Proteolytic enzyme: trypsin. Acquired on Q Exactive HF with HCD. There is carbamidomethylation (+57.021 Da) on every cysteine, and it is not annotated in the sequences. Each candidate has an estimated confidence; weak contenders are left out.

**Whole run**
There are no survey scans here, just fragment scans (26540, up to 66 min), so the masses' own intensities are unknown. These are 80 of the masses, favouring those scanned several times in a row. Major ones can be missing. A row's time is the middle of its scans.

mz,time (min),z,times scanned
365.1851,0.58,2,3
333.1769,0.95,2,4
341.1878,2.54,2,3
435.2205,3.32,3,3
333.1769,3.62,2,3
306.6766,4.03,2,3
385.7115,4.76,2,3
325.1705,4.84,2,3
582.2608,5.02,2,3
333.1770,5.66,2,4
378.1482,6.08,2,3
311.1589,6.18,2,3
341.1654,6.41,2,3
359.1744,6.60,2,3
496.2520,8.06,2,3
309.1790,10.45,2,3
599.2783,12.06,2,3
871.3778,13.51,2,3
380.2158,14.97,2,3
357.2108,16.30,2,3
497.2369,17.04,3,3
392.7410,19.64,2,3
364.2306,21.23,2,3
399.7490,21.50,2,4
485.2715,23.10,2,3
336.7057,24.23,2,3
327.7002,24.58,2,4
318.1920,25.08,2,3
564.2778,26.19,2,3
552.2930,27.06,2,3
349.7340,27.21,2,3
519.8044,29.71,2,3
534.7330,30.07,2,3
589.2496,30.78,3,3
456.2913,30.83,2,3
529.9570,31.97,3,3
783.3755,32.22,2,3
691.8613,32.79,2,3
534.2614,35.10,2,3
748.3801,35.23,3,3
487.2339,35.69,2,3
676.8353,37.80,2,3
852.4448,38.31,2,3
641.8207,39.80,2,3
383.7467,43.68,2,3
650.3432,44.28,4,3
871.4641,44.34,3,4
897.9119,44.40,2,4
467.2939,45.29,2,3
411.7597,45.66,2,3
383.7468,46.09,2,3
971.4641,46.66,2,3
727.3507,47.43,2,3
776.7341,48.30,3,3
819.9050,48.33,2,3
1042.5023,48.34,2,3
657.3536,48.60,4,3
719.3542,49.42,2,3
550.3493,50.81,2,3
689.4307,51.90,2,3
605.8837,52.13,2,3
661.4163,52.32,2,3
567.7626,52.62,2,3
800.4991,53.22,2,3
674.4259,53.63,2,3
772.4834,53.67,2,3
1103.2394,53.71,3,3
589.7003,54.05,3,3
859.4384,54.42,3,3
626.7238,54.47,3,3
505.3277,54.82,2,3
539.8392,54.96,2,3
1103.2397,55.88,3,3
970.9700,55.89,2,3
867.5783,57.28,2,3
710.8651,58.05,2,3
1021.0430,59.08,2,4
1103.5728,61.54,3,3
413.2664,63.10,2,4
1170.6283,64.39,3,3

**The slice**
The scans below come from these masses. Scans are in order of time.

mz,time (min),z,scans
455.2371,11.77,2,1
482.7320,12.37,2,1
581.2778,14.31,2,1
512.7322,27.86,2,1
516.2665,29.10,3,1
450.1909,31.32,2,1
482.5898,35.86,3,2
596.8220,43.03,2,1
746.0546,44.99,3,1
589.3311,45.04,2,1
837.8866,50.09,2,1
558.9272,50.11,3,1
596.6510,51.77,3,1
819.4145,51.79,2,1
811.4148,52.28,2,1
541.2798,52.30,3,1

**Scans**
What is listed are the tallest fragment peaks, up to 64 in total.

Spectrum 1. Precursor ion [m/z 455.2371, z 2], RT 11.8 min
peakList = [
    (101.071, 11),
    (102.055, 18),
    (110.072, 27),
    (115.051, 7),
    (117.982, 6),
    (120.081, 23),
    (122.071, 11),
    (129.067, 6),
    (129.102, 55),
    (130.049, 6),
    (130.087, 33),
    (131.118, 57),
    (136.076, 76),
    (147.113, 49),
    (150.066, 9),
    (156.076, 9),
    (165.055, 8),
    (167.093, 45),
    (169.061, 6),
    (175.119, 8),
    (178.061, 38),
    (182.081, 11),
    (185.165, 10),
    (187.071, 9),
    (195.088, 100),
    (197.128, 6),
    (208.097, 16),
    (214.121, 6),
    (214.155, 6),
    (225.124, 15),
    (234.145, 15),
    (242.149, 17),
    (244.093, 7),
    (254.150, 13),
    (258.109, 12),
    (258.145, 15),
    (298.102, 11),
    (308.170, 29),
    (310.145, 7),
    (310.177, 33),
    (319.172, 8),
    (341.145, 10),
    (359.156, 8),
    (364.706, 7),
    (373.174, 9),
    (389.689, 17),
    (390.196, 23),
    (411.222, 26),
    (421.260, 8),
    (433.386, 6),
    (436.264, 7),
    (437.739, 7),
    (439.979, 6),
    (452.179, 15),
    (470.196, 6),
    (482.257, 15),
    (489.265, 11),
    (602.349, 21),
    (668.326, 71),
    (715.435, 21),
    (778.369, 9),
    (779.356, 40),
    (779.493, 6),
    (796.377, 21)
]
ID: LQGEATYK (confidence 99%)
Labelled peaks: [(101.07, "immonium Q"), (102.06, "immonium E"), (129.10, "y1-H2O"), (130.09, "y1-NH3"), (136.08, "immonium Y"), (147.11, "y1"), (214.16, "a2"), (225.12, "b2-NH3"), (242.15, "b2"), (258.11, "internal GEA"), (310.18, "y2"), (359.16, "internal GEAT"), (389.69, "y7-H2O²⁺"), (411.22, "y3"), (482.26, "y4"), (668.33, "y6"), (778.37, "y7-H2O"), (779.36, "y7-NH3"), (796.38, "y7")]

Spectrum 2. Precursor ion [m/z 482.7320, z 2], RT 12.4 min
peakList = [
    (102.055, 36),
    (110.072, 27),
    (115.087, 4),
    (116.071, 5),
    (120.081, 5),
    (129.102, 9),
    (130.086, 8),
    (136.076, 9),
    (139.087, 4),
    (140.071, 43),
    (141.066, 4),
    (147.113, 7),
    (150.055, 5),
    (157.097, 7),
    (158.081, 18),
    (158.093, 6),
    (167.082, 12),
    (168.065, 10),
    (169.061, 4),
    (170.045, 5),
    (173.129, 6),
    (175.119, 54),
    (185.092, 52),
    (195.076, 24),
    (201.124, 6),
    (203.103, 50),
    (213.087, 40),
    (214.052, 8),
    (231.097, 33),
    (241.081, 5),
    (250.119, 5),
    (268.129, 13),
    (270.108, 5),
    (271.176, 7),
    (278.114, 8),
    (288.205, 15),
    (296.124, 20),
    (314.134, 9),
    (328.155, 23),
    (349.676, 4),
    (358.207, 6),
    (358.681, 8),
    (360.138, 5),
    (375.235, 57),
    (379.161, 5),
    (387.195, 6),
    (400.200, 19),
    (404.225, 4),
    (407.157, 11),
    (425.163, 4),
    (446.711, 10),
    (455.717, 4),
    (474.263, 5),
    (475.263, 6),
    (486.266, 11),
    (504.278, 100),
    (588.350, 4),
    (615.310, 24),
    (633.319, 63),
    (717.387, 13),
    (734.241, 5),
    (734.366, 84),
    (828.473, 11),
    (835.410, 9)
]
ID: ETTEESLR (confidence 99%)
Labelled peaks: [(102.06, "a1"), (158.09, "y1-NH3"), (173.13, "internal SL-CO"), (175.12, "y1"), (201.12, "internal SL"), (203.10, "a2"), (213.09, "b2-H2O"), (231.10, "b2"), (271.18, "y2-NH3"), (288.21, "y2"), (314.13, "b3-H2O"), (358.21, "y3-NH3"), (358.68, "y6-H2O²⁺"), (360.14, "internal TEE"), (375.24, "y3"), (486.27, "y4-H2O"), (504.28, "y4"), (615.31, "y5-H2O"), (633.32, "y5"), (734.37, "y6"), (835.41, "y7")]

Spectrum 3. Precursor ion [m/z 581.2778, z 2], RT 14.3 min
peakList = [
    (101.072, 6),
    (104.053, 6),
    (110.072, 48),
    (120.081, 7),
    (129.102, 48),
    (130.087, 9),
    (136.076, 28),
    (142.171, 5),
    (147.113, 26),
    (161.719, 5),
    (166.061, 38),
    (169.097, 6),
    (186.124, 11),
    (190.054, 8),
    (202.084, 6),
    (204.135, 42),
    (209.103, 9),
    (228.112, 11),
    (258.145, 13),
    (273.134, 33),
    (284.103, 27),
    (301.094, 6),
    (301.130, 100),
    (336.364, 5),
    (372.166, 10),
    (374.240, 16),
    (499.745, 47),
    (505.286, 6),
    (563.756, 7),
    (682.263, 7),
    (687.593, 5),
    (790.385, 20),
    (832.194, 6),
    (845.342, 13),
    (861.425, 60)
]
ID: YHAGNNMGIGK (confidence 99%)
Labelled peaks: [(104.05, "immonium M"), (110.07, "immonium H"), (129.10, "y1-H2O"), (130.09, "y1-NH3"), (136.08, "immonium Y"), (147.11, "y1"), (186.12, "y2-H2O"), (204.14, "y2"), (209.10, "internal HA"), (273.13, "a2"), (301.13, "b2"), (372.17, "b3"), (374.24, "y4"), (499.75, "y10²⁺"), (790.39, "y8"), (845.34, "b8"), (861.43, "y9")]

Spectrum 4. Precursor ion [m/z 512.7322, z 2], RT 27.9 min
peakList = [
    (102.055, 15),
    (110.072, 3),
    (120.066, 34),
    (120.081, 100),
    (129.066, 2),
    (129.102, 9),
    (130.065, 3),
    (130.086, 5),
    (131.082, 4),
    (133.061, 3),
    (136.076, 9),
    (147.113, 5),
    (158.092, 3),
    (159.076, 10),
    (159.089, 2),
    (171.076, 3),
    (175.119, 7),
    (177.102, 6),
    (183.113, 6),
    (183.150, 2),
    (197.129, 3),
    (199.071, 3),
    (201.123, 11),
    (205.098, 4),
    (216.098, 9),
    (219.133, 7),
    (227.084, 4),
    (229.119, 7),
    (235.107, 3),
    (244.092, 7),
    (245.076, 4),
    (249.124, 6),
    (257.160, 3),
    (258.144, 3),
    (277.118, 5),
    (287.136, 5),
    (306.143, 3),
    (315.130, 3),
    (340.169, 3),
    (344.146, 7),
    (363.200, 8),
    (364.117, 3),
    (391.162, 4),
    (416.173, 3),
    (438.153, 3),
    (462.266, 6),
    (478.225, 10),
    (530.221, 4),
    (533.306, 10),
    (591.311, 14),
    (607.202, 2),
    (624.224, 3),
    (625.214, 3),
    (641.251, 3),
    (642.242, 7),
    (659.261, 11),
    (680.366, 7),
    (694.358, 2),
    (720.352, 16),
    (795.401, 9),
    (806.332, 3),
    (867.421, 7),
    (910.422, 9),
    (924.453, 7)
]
ID: TNAENEFVT (confidence 99%)
Labelled peaks: [(102.06, "y1-H2O"), (120.07, "y1"), (120.08, "immonium F"), (199.07, "b2-NH3"), (201.12, "y2-H2O"), (216.10, "b2"), (219.13, "y2"), (244.09, "internal EN"), (249.12, "internal EF-CO"), (277.12, "internal EF"), (287.14, "b3"), (315.13, "internal NAE"), (391.16, "internal NEF"), (416.17, "b4"), (530.22, "b5"), (641.25, "b6-H2O"), (642.24, "b6-NH3"), (659.26, "b6"), (806.33, "b7")]

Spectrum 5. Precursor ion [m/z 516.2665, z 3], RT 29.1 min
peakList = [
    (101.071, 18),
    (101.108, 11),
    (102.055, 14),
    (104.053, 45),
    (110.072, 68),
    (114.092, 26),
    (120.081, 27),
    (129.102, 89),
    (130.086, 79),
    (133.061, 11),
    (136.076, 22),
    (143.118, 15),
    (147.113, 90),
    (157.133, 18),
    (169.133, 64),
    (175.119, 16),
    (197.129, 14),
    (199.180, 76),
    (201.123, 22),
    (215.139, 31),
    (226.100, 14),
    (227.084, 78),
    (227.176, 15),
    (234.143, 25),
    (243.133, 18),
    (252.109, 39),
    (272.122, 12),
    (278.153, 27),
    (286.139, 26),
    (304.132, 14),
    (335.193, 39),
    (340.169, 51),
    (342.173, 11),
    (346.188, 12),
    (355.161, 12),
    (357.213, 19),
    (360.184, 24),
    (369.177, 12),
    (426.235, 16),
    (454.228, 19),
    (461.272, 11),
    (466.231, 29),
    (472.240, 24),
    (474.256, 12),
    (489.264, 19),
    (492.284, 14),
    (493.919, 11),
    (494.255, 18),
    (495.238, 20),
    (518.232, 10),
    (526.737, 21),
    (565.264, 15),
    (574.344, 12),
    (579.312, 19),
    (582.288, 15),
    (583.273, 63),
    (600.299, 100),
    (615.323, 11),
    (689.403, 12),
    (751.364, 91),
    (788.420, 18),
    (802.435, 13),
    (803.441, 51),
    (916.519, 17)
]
ID: KDLDQPVGDIMTSK (confidence 99%)
Labelled peaks: [(101.07, "immonium Q"), (101.11, "a1"), (104.05, "immonium M"), (129.10, "y1-H2O"), (130.09, "y1-NH3"), (147.11, "y1"), (234.14, "y2"), (272.12, "internal VGD"), (286.14, "internal GDI"), (335.19, "y3"), (340.17, "b6-H2O²⁺"), (357.21, "b3"), (369.18, "internal PVGD"), (454.23, "b4-H2O"), (466.23, "y4"), (472.24, "b4"), (579.31, "y5"), (582.29, "b5-H2O"), (583.27, "b5-NH3"), (600.30, "b5"), (751.36, "y7")]

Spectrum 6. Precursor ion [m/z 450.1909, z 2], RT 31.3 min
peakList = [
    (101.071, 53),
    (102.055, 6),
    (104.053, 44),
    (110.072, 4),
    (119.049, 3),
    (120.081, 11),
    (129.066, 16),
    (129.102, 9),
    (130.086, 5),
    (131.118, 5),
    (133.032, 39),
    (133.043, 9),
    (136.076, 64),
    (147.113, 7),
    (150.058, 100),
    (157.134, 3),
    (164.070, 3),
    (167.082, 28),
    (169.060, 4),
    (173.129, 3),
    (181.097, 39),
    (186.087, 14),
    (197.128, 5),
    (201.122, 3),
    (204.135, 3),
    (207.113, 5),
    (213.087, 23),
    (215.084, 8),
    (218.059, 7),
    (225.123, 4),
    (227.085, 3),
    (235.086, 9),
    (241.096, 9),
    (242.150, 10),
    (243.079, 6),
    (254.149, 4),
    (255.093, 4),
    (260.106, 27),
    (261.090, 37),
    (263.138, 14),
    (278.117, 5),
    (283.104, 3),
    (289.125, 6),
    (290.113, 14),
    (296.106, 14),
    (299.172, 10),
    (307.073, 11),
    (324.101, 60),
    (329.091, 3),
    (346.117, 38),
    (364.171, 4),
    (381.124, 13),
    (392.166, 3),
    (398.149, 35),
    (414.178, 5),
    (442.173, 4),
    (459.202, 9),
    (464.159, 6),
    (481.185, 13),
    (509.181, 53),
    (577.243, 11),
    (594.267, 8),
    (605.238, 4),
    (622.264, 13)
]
ID: YCGQLQM (confidence 95%)
Labelled peaks: [(101.07, "immonium Q"), (104.05, "immonium M"), (133.04, "immonium C(cam)"), (136.08, "immonium Y"), (150.06, "y1"), (186.09, "internal GQ"), (218.06, "internal CG"), (242.15, "internal QL"), (260.11, "y2-H2O"), (261.09, "y2-NH3"), (278.12, "y2"), (296.11, "a2"), (299.17, "internal GQL"), (324.10, "b2"), (346.12, "internal CGQ"), (381.12, "b3"), (459.20, "internal CGQL"), (481.19, "a4"), (509.18, "b4"), (594.27, "a5"), (605.24, "b5-NH3"), (622.26, "b5")]

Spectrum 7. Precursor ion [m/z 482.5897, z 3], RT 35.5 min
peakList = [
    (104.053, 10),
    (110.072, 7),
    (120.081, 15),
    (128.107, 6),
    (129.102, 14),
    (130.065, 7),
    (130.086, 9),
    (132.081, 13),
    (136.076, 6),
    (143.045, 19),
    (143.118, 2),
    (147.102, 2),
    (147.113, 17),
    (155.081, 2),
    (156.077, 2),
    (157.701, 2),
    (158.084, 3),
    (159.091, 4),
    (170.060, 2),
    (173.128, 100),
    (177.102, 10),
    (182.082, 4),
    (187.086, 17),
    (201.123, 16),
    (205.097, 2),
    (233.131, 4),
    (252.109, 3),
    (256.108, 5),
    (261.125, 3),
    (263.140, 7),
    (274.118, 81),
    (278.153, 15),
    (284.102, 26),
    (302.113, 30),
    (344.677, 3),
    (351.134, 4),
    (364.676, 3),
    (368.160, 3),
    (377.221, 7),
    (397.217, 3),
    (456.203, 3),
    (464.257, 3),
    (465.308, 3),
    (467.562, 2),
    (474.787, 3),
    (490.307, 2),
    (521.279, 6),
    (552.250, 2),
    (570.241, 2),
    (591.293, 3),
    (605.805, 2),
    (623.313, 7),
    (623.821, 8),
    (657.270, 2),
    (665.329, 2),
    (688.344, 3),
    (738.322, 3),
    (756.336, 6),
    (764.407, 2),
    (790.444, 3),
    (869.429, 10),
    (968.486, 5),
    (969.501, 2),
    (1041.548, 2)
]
ID: SLGFGGHNSVIVMK (confidence 99%)
Labelled peaks: [(104.05, "immonium M"), (110.07, "immonium H"), (120.08, "immonium F"), (129.10, "y1-H2O"), (130.09, "y1-NH3"), (147.11, "y1"), (173.13, "a2"), (201.12, "b2"), (252.11, "internal GGH"), (261.13, "y2-NH3"), (278.15, "y2"), (377.22, "y3"), (464.26, "y8²⁺"), (490.31, "y4"), (521.28, "y10²⁺"), (790.44, "y7"), (1041.55, "y10")]

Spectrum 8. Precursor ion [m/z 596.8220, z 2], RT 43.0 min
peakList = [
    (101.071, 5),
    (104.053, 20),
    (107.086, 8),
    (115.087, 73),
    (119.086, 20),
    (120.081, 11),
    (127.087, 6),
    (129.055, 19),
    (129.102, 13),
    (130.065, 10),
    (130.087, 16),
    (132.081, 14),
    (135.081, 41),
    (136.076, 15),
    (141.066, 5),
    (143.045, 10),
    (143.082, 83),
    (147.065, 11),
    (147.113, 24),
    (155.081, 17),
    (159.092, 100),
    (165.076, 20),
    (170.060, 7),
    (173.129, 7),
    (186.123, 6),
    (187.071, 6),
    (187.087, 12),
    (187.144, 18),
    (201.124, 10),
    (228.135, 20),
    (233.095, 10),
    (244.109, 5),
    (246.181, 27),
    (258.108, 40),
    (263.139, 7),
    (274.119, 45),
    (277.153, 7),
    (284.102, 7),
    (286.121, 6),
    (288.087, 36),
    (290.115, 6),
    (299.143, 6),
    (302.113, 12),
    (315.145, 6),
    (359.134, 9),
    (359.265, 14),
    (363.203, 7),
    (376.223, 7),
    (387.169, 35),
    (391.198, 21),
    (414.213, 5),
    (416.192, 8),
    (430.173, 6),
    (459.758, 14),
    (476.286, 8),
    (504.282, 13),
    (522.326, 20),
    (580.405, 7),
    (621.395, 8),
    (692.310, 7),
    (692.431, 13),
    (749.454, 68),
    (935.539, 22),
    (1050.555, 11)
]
ID: AADWGAVYIVK (confidence 99%)
Labelled peaks: [(115.09, "a2"), (129.10, "y1-H2O"), (130.09, "y1-NH3"), (136.08, "immonium Y"), (143.08, "b2"), (147.11, "y1"), (159.09, "immonium W"), (187.07, "internal AD"), (228.14, "internal GAV"), (244.11, "internal WG"), (246.18, "y2"), (258.11, "b3"), (263.14, "internal VY"), (274.12, "internal DW-CO"), (277.15, "internal YI"), (302.11, "internal DW"), (315.15, "internal WGA"), (359.13, "internal DWG"), (359.27, "y3"), (376.22, "internal VYI"), (391.20, "internal GAVY"), (414.21, "internal WGAV"), (430.17, "internal ADWG"), (459.76, "y8-NH3²⁺"), (522.33, "y4"), (621.40, "y5"), (692.43, "y6"), (749.45, "y7"), (935.54, "y8"), (1050.56, "y9")]

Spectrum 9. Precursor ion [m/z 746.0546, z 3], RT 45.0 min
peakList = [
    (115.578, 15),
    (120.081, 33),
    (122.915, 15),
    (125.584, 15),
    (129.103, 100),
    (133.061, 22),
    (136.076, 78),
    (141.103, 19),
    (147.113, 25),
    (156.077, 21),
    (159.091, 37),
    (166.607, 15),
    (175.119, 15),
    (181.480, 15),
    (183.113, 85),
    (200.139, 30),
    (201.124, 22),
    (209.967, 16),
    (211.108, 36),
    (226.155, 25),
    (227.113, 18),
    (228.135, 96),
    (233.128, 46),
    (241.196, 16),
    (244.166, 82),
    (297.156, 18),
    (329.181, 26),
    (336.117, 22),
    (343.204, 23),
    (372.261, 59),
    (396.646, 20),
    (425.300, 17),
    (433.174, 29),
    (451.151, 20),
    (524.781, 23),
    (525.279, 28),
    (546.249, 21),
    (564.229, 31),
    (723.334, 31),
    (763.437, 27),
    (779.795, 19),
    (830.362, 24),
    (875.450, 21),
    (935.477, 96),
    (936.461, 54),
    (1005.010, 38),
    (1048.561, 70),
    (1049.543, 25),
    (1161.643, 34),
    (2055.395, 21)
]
ID: INPYGDLNSTIIGDDYIKPK (confidence 90%)
Labelled peaks: [(129.10, "y1-H2O"), (136.08, "immonium Y"), (147.11, "y1"), (200.14, "a2"), (211.11, "b2-NH3"), (226.16, "y2-H2O"), (228.14, "b2"), (244.17, "y2"), (336.12, "internal YGD"), (372.26, "y3"), (433.17, "internal PYGD"), (524.78, "y9²⁺"), (525.28, "y9²⁺ 13C"), (763.44, "y6"), (935.48, "y8"), (1005.01, "y18²⁺"), (1048.56, "y9"), (1161.64, "y10")]

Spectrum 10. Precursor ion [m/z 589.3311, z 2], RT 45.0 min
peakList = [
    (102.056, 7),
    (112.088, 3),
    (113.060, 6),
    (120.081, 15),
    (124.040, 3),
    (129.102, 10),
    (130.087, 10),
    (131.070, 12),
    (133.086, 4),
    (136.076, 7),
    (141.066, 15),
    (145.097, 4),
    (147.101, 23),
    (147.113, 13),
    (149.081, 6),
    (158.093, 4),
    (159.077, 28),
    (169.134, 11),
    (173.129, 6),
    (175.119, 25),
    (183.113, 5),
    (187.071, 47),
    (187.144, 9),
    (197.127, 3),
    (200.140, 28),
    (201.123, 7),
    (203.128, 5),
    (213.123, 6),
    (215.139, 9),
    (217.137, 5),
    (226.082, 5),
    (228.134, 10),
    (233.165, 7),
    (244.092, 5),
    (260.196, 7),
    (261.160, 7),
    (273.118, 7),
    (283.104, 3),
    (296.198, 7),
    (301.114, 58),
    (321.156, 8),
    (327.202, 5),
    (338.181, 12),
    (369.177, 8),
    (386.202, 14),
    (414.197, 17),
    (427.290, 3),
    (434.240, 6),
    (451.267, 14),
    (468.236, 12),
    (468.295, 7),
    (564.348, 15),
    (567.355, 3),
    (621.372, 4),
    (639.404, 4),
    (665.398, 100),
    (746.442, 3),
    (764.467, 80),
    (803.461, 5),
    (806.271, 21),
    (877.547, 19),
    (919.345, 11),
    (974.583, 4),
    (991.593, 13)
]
ID: GENLVTIIYR (confidence 99%)
Labelled peaks: [(102.06, "immonium E"), (112.09, "immonium R-NH3"), (136.08, "immonium Y"), (158.09, "y1-NH3"), (159.08, "a2"), (173.13, "internal VT-CO"), (175.12, "y1"), (183.11, "internal VT-H2O"), (187.07, "b2"), (187.14, "internal TI-CO"), (197.13, "internal TI-H2O"), (200.14, "internal NL-CO"), (201.12, "internal VT"), (215.14, "internal TI"), (226.08, "internal EN-H2O"), (228.13, "internal NL"), (244.09, "internal EN"), (273.12, "a3"), (283.10, "b3-H2O"), (301.11, "b3"), (321.16, "y2-NH3"), (327.20, "internal NLV"), (338.18, "y2"), (386.20, "a4"), (414.20, "b4"), (427.29, "internal LVTI"), (434.24, "y3-NH3"), (451.27, "y3"), (564.35, "y4"), (665.40, "y5"), (764.47, "y6"), (877.55, "y7"), (991.59, "y8")]

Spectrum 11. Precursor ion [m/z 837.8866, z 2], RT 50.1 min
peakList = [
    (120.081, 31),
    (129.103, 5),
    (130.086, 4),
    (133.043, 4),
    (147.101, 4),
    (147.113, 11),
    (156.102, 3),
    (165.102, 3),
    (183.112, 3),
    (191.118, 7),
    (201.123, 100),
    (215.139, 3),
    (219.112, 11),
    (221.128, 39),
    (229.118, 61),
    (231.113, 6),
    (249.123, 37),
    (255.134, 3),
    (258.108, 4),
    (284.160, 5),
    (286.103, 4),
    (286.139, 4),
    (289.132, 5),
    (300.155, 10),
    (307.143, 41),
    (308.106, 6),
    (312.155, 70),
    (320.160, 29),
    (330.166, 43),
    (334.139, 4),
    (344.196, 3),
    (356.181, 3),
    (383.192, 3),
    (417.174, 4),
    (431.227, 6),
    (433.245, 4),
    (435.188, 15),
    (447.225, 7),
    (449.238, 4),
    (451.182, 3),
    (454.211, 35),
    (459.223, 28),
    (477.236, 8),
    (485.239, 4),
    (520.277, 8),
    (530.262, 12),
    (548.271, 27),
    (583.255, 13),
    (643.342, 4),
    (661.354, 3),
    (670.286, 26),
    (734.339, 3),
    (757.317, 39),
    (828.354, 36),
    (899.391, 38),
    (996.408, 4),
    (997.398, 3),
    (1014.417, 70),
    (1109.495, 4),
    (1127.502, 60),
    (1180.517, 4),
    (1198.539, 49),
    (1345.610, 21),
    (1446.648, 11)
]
ID: DITFALDAASSEFCK (confidence 99%)
Labelled peaks: [(120.08, "immonium F"), (129.10, "y1-H2O"), (130.09, "y1-NH3"), (133.04, "immonium C(cam)"), (147.11, "y1"), (191.12, "internal FA-CO"), (201.12, "a2"), (215.14, "internal IT"), (219.11, "internal FA"), (221.13, "internal TF-CO"), (229.12, "b2"), (231.11, "internal TF-H2O"), (249.12, "internal TF"), (258.11, "internal DAA"), (289.13, "y2-H2O"), (300.16, "internal ALD"), (307.14, "y2"), (308.11, "internal FC"), (312.16, "b3-H2O"), (320.16, "internal TFA"), (330.17, "b3"), (433.25, "internal ITFA"), (447.23, "internal FALD"), (449.24, "a4"), (451.18, "internal SSEF"), (454.21, "y3"), (459.22, "b4-H2O"), (477.24, "b4"), (520.28, "a5"), (530.26, "b5-H2O"), (548.27, "b5"), (583.26, "y4"), (643.34, "b6-H2O"), (661.35, "b6"), (670.29, "y5"), (757.32, "y6"), (828.35, "y7"), (899.39, "y8"), (996.41, "y9-H2O"), (997.40, "y9-NH3"), (1014.42, "y9"), (1109.50, "y10-H2O"), (1127.50, "y10"), (1198.54, "y11"), (1345.61, "y12"), (1446.65, "y13")]

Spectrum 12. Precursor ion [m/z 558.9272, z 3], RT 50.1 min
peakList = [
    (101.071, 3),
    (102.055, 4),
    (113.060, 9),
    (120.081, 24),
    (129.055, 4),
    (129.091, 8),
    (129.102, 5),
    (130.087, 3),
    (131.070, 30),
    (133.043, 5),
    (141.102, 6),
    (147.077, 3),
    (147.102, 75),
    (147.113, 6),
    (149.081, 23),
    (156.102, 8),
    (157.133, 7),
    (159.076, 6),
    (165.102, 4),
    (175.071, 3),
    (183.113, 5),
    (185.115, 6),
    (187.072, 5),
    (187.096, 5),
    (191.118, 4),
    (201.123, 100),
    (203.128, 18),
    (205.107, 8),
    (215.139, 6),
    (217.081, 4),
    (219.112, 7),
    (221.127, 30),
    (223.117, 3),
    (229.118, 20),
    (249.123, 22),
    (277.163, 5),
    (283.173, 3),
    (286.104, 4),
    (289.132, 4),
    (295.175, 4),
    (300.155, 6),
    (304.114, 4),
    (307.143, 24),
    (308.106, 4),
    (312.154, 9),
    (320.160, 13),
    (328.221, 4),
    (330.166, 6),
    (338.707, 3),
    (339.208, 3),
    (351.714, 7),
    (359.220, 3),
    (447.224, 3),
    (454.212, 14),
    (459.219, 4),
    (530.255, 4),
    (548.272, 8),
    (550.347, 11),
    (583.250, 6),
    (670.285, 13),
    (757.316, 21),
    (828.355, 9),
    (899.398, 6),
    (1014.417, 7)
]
Same neutral mass as scan 11, in a different charge state and at about the same time. Shared peaks include scan 11's y2, y3, y4, y5, y6, y7, y8 and y9.
ID: DITFALDAASSEFCK (confidence 99%)
Labelled peaks: [(102.06, "immonium E"), (120.08, "immonium F"), (129.10, "y1-H2O"), (130.09, "y1-NH3"), (133.04, "immonium C(cam)"), (147.08, "internal SS-CO"), (147.11, "y1"), (159.08, "internal AS"), (175.07, "internal SS"), (187.07, "internal DA"), (191.12, "internal FA-CO"), (201.12, "a2"), (215.14, "internal IT"), (217.08, "internal SE"), (219.11, "internal FA"), (221.13, "internal TF-CO"), (229.12, "b2"), (249.12, "internal TF"), (286.10, "internal SSE-H2O"), (289.13, "y2-H2O"), (300.16, "internal ALD"), (304.11, "internal SSE"), (307.14, "y2"), (308.11, "internal FC"), (312.15, "b3-H2O"), (320.16, "internal TFA"), (330.17, "b3"), (447.22, "internal FALD"), (454.21, "y3"), (459.22, "b4-H2O"), (530.26, "b5-H2O"), (548.27, "b5"), (583.25, "y4"), (670.29, "y5"), (757.32, "y6"), (828.36, "y7"), (899.40, "y8"), (1014.42, "y9")]

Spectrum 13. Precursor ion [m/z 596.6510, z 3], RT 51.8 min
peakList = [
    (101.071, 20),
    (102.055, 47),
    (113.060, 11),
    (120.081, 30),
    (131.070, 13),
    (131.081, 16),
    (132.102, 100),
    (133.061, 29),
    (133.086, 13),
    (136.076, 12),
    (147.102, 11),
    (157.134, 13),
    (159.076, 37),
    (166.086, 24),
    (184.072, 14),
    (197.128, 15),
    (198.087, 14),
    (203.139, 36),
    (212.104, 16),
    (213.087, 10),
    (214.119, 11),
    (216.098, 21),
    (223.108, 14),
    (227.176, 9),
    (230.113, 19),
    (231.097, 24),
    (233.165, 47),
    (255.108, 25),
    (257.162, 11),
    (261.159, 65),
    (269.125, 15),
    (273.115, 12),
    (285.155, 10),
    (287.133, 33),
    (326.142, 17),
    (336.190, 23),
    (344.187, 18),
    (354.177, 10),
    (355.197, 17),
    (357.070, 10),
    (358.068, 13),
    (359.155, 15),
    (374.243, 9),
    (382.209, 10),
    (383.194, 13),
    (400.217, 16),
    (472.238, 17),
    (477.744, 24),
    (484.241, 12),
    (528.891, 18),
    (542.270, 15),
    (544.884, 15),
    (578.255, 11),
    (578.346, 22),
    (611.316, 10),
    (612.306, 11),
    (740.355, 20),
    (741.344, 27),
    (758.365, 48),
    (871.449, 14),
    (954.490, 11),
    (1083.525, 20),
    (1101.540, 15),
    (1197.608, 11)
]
ID: QSAITQEITEIVGGASAL (confidence 90%)
Labelled peaks: [(101.07, "a1"), (102.06, "immonium E"), (132.10, "y1"), (198.09, "b2-H2O"), (203.14, "y2"), (212.10, "internal ASA-H2O"), (214.12, "internal VGG"), (216.10, "b2"), (230.11, "internal ASA"), (269.13, "b3-H2O"), (285.16, "internal VGGA"), (287.13, "b3"), (359.16, "internal TQE"), (382.21, "b4-H2O"), (383.19, "b4-NH3"), (400.22, "b4"), (472.24, "internal ITQE"), (484.24, "b5-NH3"), (611.32, "b6-H2O"), (740.36, "b7-H2O"), (741.34, "b7-NH3"), (758.37, "b7"), (871.45, "b8"), (954.49, "b9-H2O"), (1083.53, "b10-H2O"), (1101.54, "b10"), (1197.61, "b11-NH3")]

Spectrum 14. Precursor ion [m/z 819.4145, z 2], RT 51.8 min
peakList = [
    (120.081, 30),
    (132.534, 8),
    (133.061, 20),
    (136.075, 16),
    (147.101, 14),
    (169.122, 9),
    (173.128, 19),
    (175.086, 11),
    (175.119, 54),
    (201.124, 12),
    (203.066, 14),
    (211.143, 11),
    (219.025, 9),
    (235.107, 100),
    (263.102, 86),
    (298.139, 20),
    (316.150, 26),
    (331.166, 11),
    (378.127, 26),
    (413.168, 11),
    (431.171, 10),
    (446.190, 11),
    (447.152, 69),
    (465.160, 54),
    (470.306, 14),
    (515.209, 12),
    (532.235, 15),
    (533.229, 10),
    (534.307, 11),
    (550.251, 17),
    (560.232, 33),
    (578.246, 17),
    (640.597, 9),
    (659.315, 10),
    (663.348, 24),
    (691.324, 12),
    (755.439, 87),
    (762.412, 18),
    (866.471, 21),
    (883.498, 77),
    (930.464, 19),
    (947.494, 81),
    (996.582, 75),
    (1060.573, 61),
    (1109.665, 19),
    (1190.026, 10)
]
ID: DFDSLLQGVEM(ox)IVR (confidence 99%)
Labelled peaks: [(120.08, "immonium F"), (173.13, "internal SL-CO"), (175.12, "y1"), (201.12, "internal SL"), (203.07, "internal DS"), (235.11, "a2"), (263.10, "b2"), (298.14, "internal DSL-H2O"), (316.15, "internal DSL"), (378.13, "b3"), (447.15, "b4-H2O"), (465.16, "b4"), (470.31, "y4-CH4SO"), (534.31, "y4"), (550.25, "a5"), (560.23, "b5-H2O"), (578.25, "b5"), (663.35, "y5"), (691.32, "b6"), (755.44, "y7-CH4SO"), (762.41, "y6"), (883.50, "y8-CH4SO"), (930.46, "y8-NH3"), (947.49, "y8"), (996.58, "y9-CH4SO"), (1060.57, "y9"), (1109.67, "y10-CH4SO")]

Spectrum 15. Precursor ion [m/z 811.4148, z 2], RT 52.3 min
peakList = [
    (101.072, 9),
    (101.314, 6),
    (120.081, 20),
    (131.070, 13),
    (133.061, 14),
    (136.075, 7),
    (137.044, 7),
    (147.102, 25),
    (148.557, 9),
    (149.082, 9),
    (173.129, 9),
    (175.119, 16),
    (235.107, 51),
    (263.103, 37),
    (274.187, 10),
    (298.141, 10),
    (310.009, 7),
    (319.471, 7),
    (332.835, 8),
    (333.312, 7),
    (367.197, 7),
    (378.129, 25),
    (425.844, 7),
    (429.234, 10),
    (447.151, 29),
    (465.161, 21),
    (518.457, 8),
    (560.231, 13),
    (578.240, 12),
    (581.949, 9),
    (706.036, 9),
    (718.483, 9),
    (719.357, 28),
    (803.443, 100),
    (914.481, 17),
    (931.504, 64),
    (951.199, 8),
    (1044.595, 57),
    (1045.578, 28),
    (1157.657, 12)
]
Against scan 14, the neutral mass is about 16.00 Da lighter. Shared peaks include that scan's b2, b3, b4, b5 and y1. Shifted by that mass: scan 14's y8 to 931.50, y9 to 1044.60.
ID: DFDSLLQGVEMIVR (confidence 99%)
Labelled peaks: [(101.07, "immonium Q"), (120.08, "immonium F"), (175.12, "y1"), (235.11, "a2"), (263.10, "b2"), (274.19, "y2"), (378.13, "b3"), (429.23, "internal DSLL"), (447.15, "b4-H2O"), (465.16, "b4"), (560.23, "b5-H2O"), (578.24, "b5"), (803.44, "y7"), (914.48, "y8-NH3"), (931.50, "y8"), (1044.60, "y9"), (1157.66, "y10")]

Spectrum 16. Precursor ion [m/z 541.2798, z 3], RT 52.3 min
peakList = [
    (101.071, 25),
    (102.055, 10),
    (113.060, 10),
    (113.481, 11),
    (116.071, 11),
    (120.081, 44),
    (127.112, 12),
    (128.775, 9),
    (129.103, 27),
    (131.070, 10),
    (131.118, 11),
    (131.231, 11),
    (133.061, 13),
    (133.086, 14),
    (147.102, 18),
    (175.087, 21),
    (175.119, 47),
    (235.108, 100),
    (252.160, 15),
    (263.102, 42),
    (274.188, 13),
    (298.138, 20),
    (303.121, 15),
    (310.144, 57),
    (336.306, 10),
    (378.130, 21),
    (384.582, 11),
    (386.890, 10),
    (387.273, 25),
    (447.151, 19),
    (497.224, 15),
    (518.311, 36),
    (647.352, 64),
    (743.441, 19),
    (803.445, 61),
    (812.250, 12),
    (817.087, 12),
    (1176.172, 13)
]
The same neutral mass as scan 15, at another charge and at about the same time. Recurring here: that scan's b2, b3, y1, y2 and y7.
ID: DFDSLLQGVEMIVR (confidence 99%)
Labelled peaks: [(101.07, "immonium Q"), (102.06, "immonium E"), (120.08, "immonium F"), (175.12, "y1"), (235.11, "a2"), (263.10, "b2"), (274.19, "y2"), (378.13, "b3"), (387.27, "y3"), (447.15, "b4-H2O"), (518.31, "y4"), (647.35, "y5"), (803.45, "y7")]

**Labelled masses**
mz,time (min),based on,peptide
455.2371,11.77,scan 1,LQGEATYK
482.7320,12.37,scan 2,ETTEESLR
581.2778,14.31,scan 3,YHAGNNMGIGK
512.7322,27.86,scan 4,TNAENEFVT
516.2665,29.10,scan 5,KDLDQPVGDIMTSK
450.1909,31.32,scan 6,YCGQLQM
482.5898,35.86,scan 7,SLGFGGHNSVIVMK
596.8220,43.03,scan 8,AADWGAVYIVK
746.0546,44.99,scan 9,INPYGDLNSTIIGDDYIKPK
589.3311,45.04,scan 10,GENLVTIIYR
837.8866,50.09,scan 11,DITFALDAASSEFCK
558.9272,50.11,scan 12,DITFALDAASSEFCK
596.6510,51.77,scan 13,QSAITQEITEIVGGASAL
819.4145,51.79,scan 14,DFDSLLQGVEM(ox)IVR
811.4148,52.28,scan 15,DFDSLLQGVEMIVR
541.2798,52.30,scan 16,DFDSLLQGVEMIVR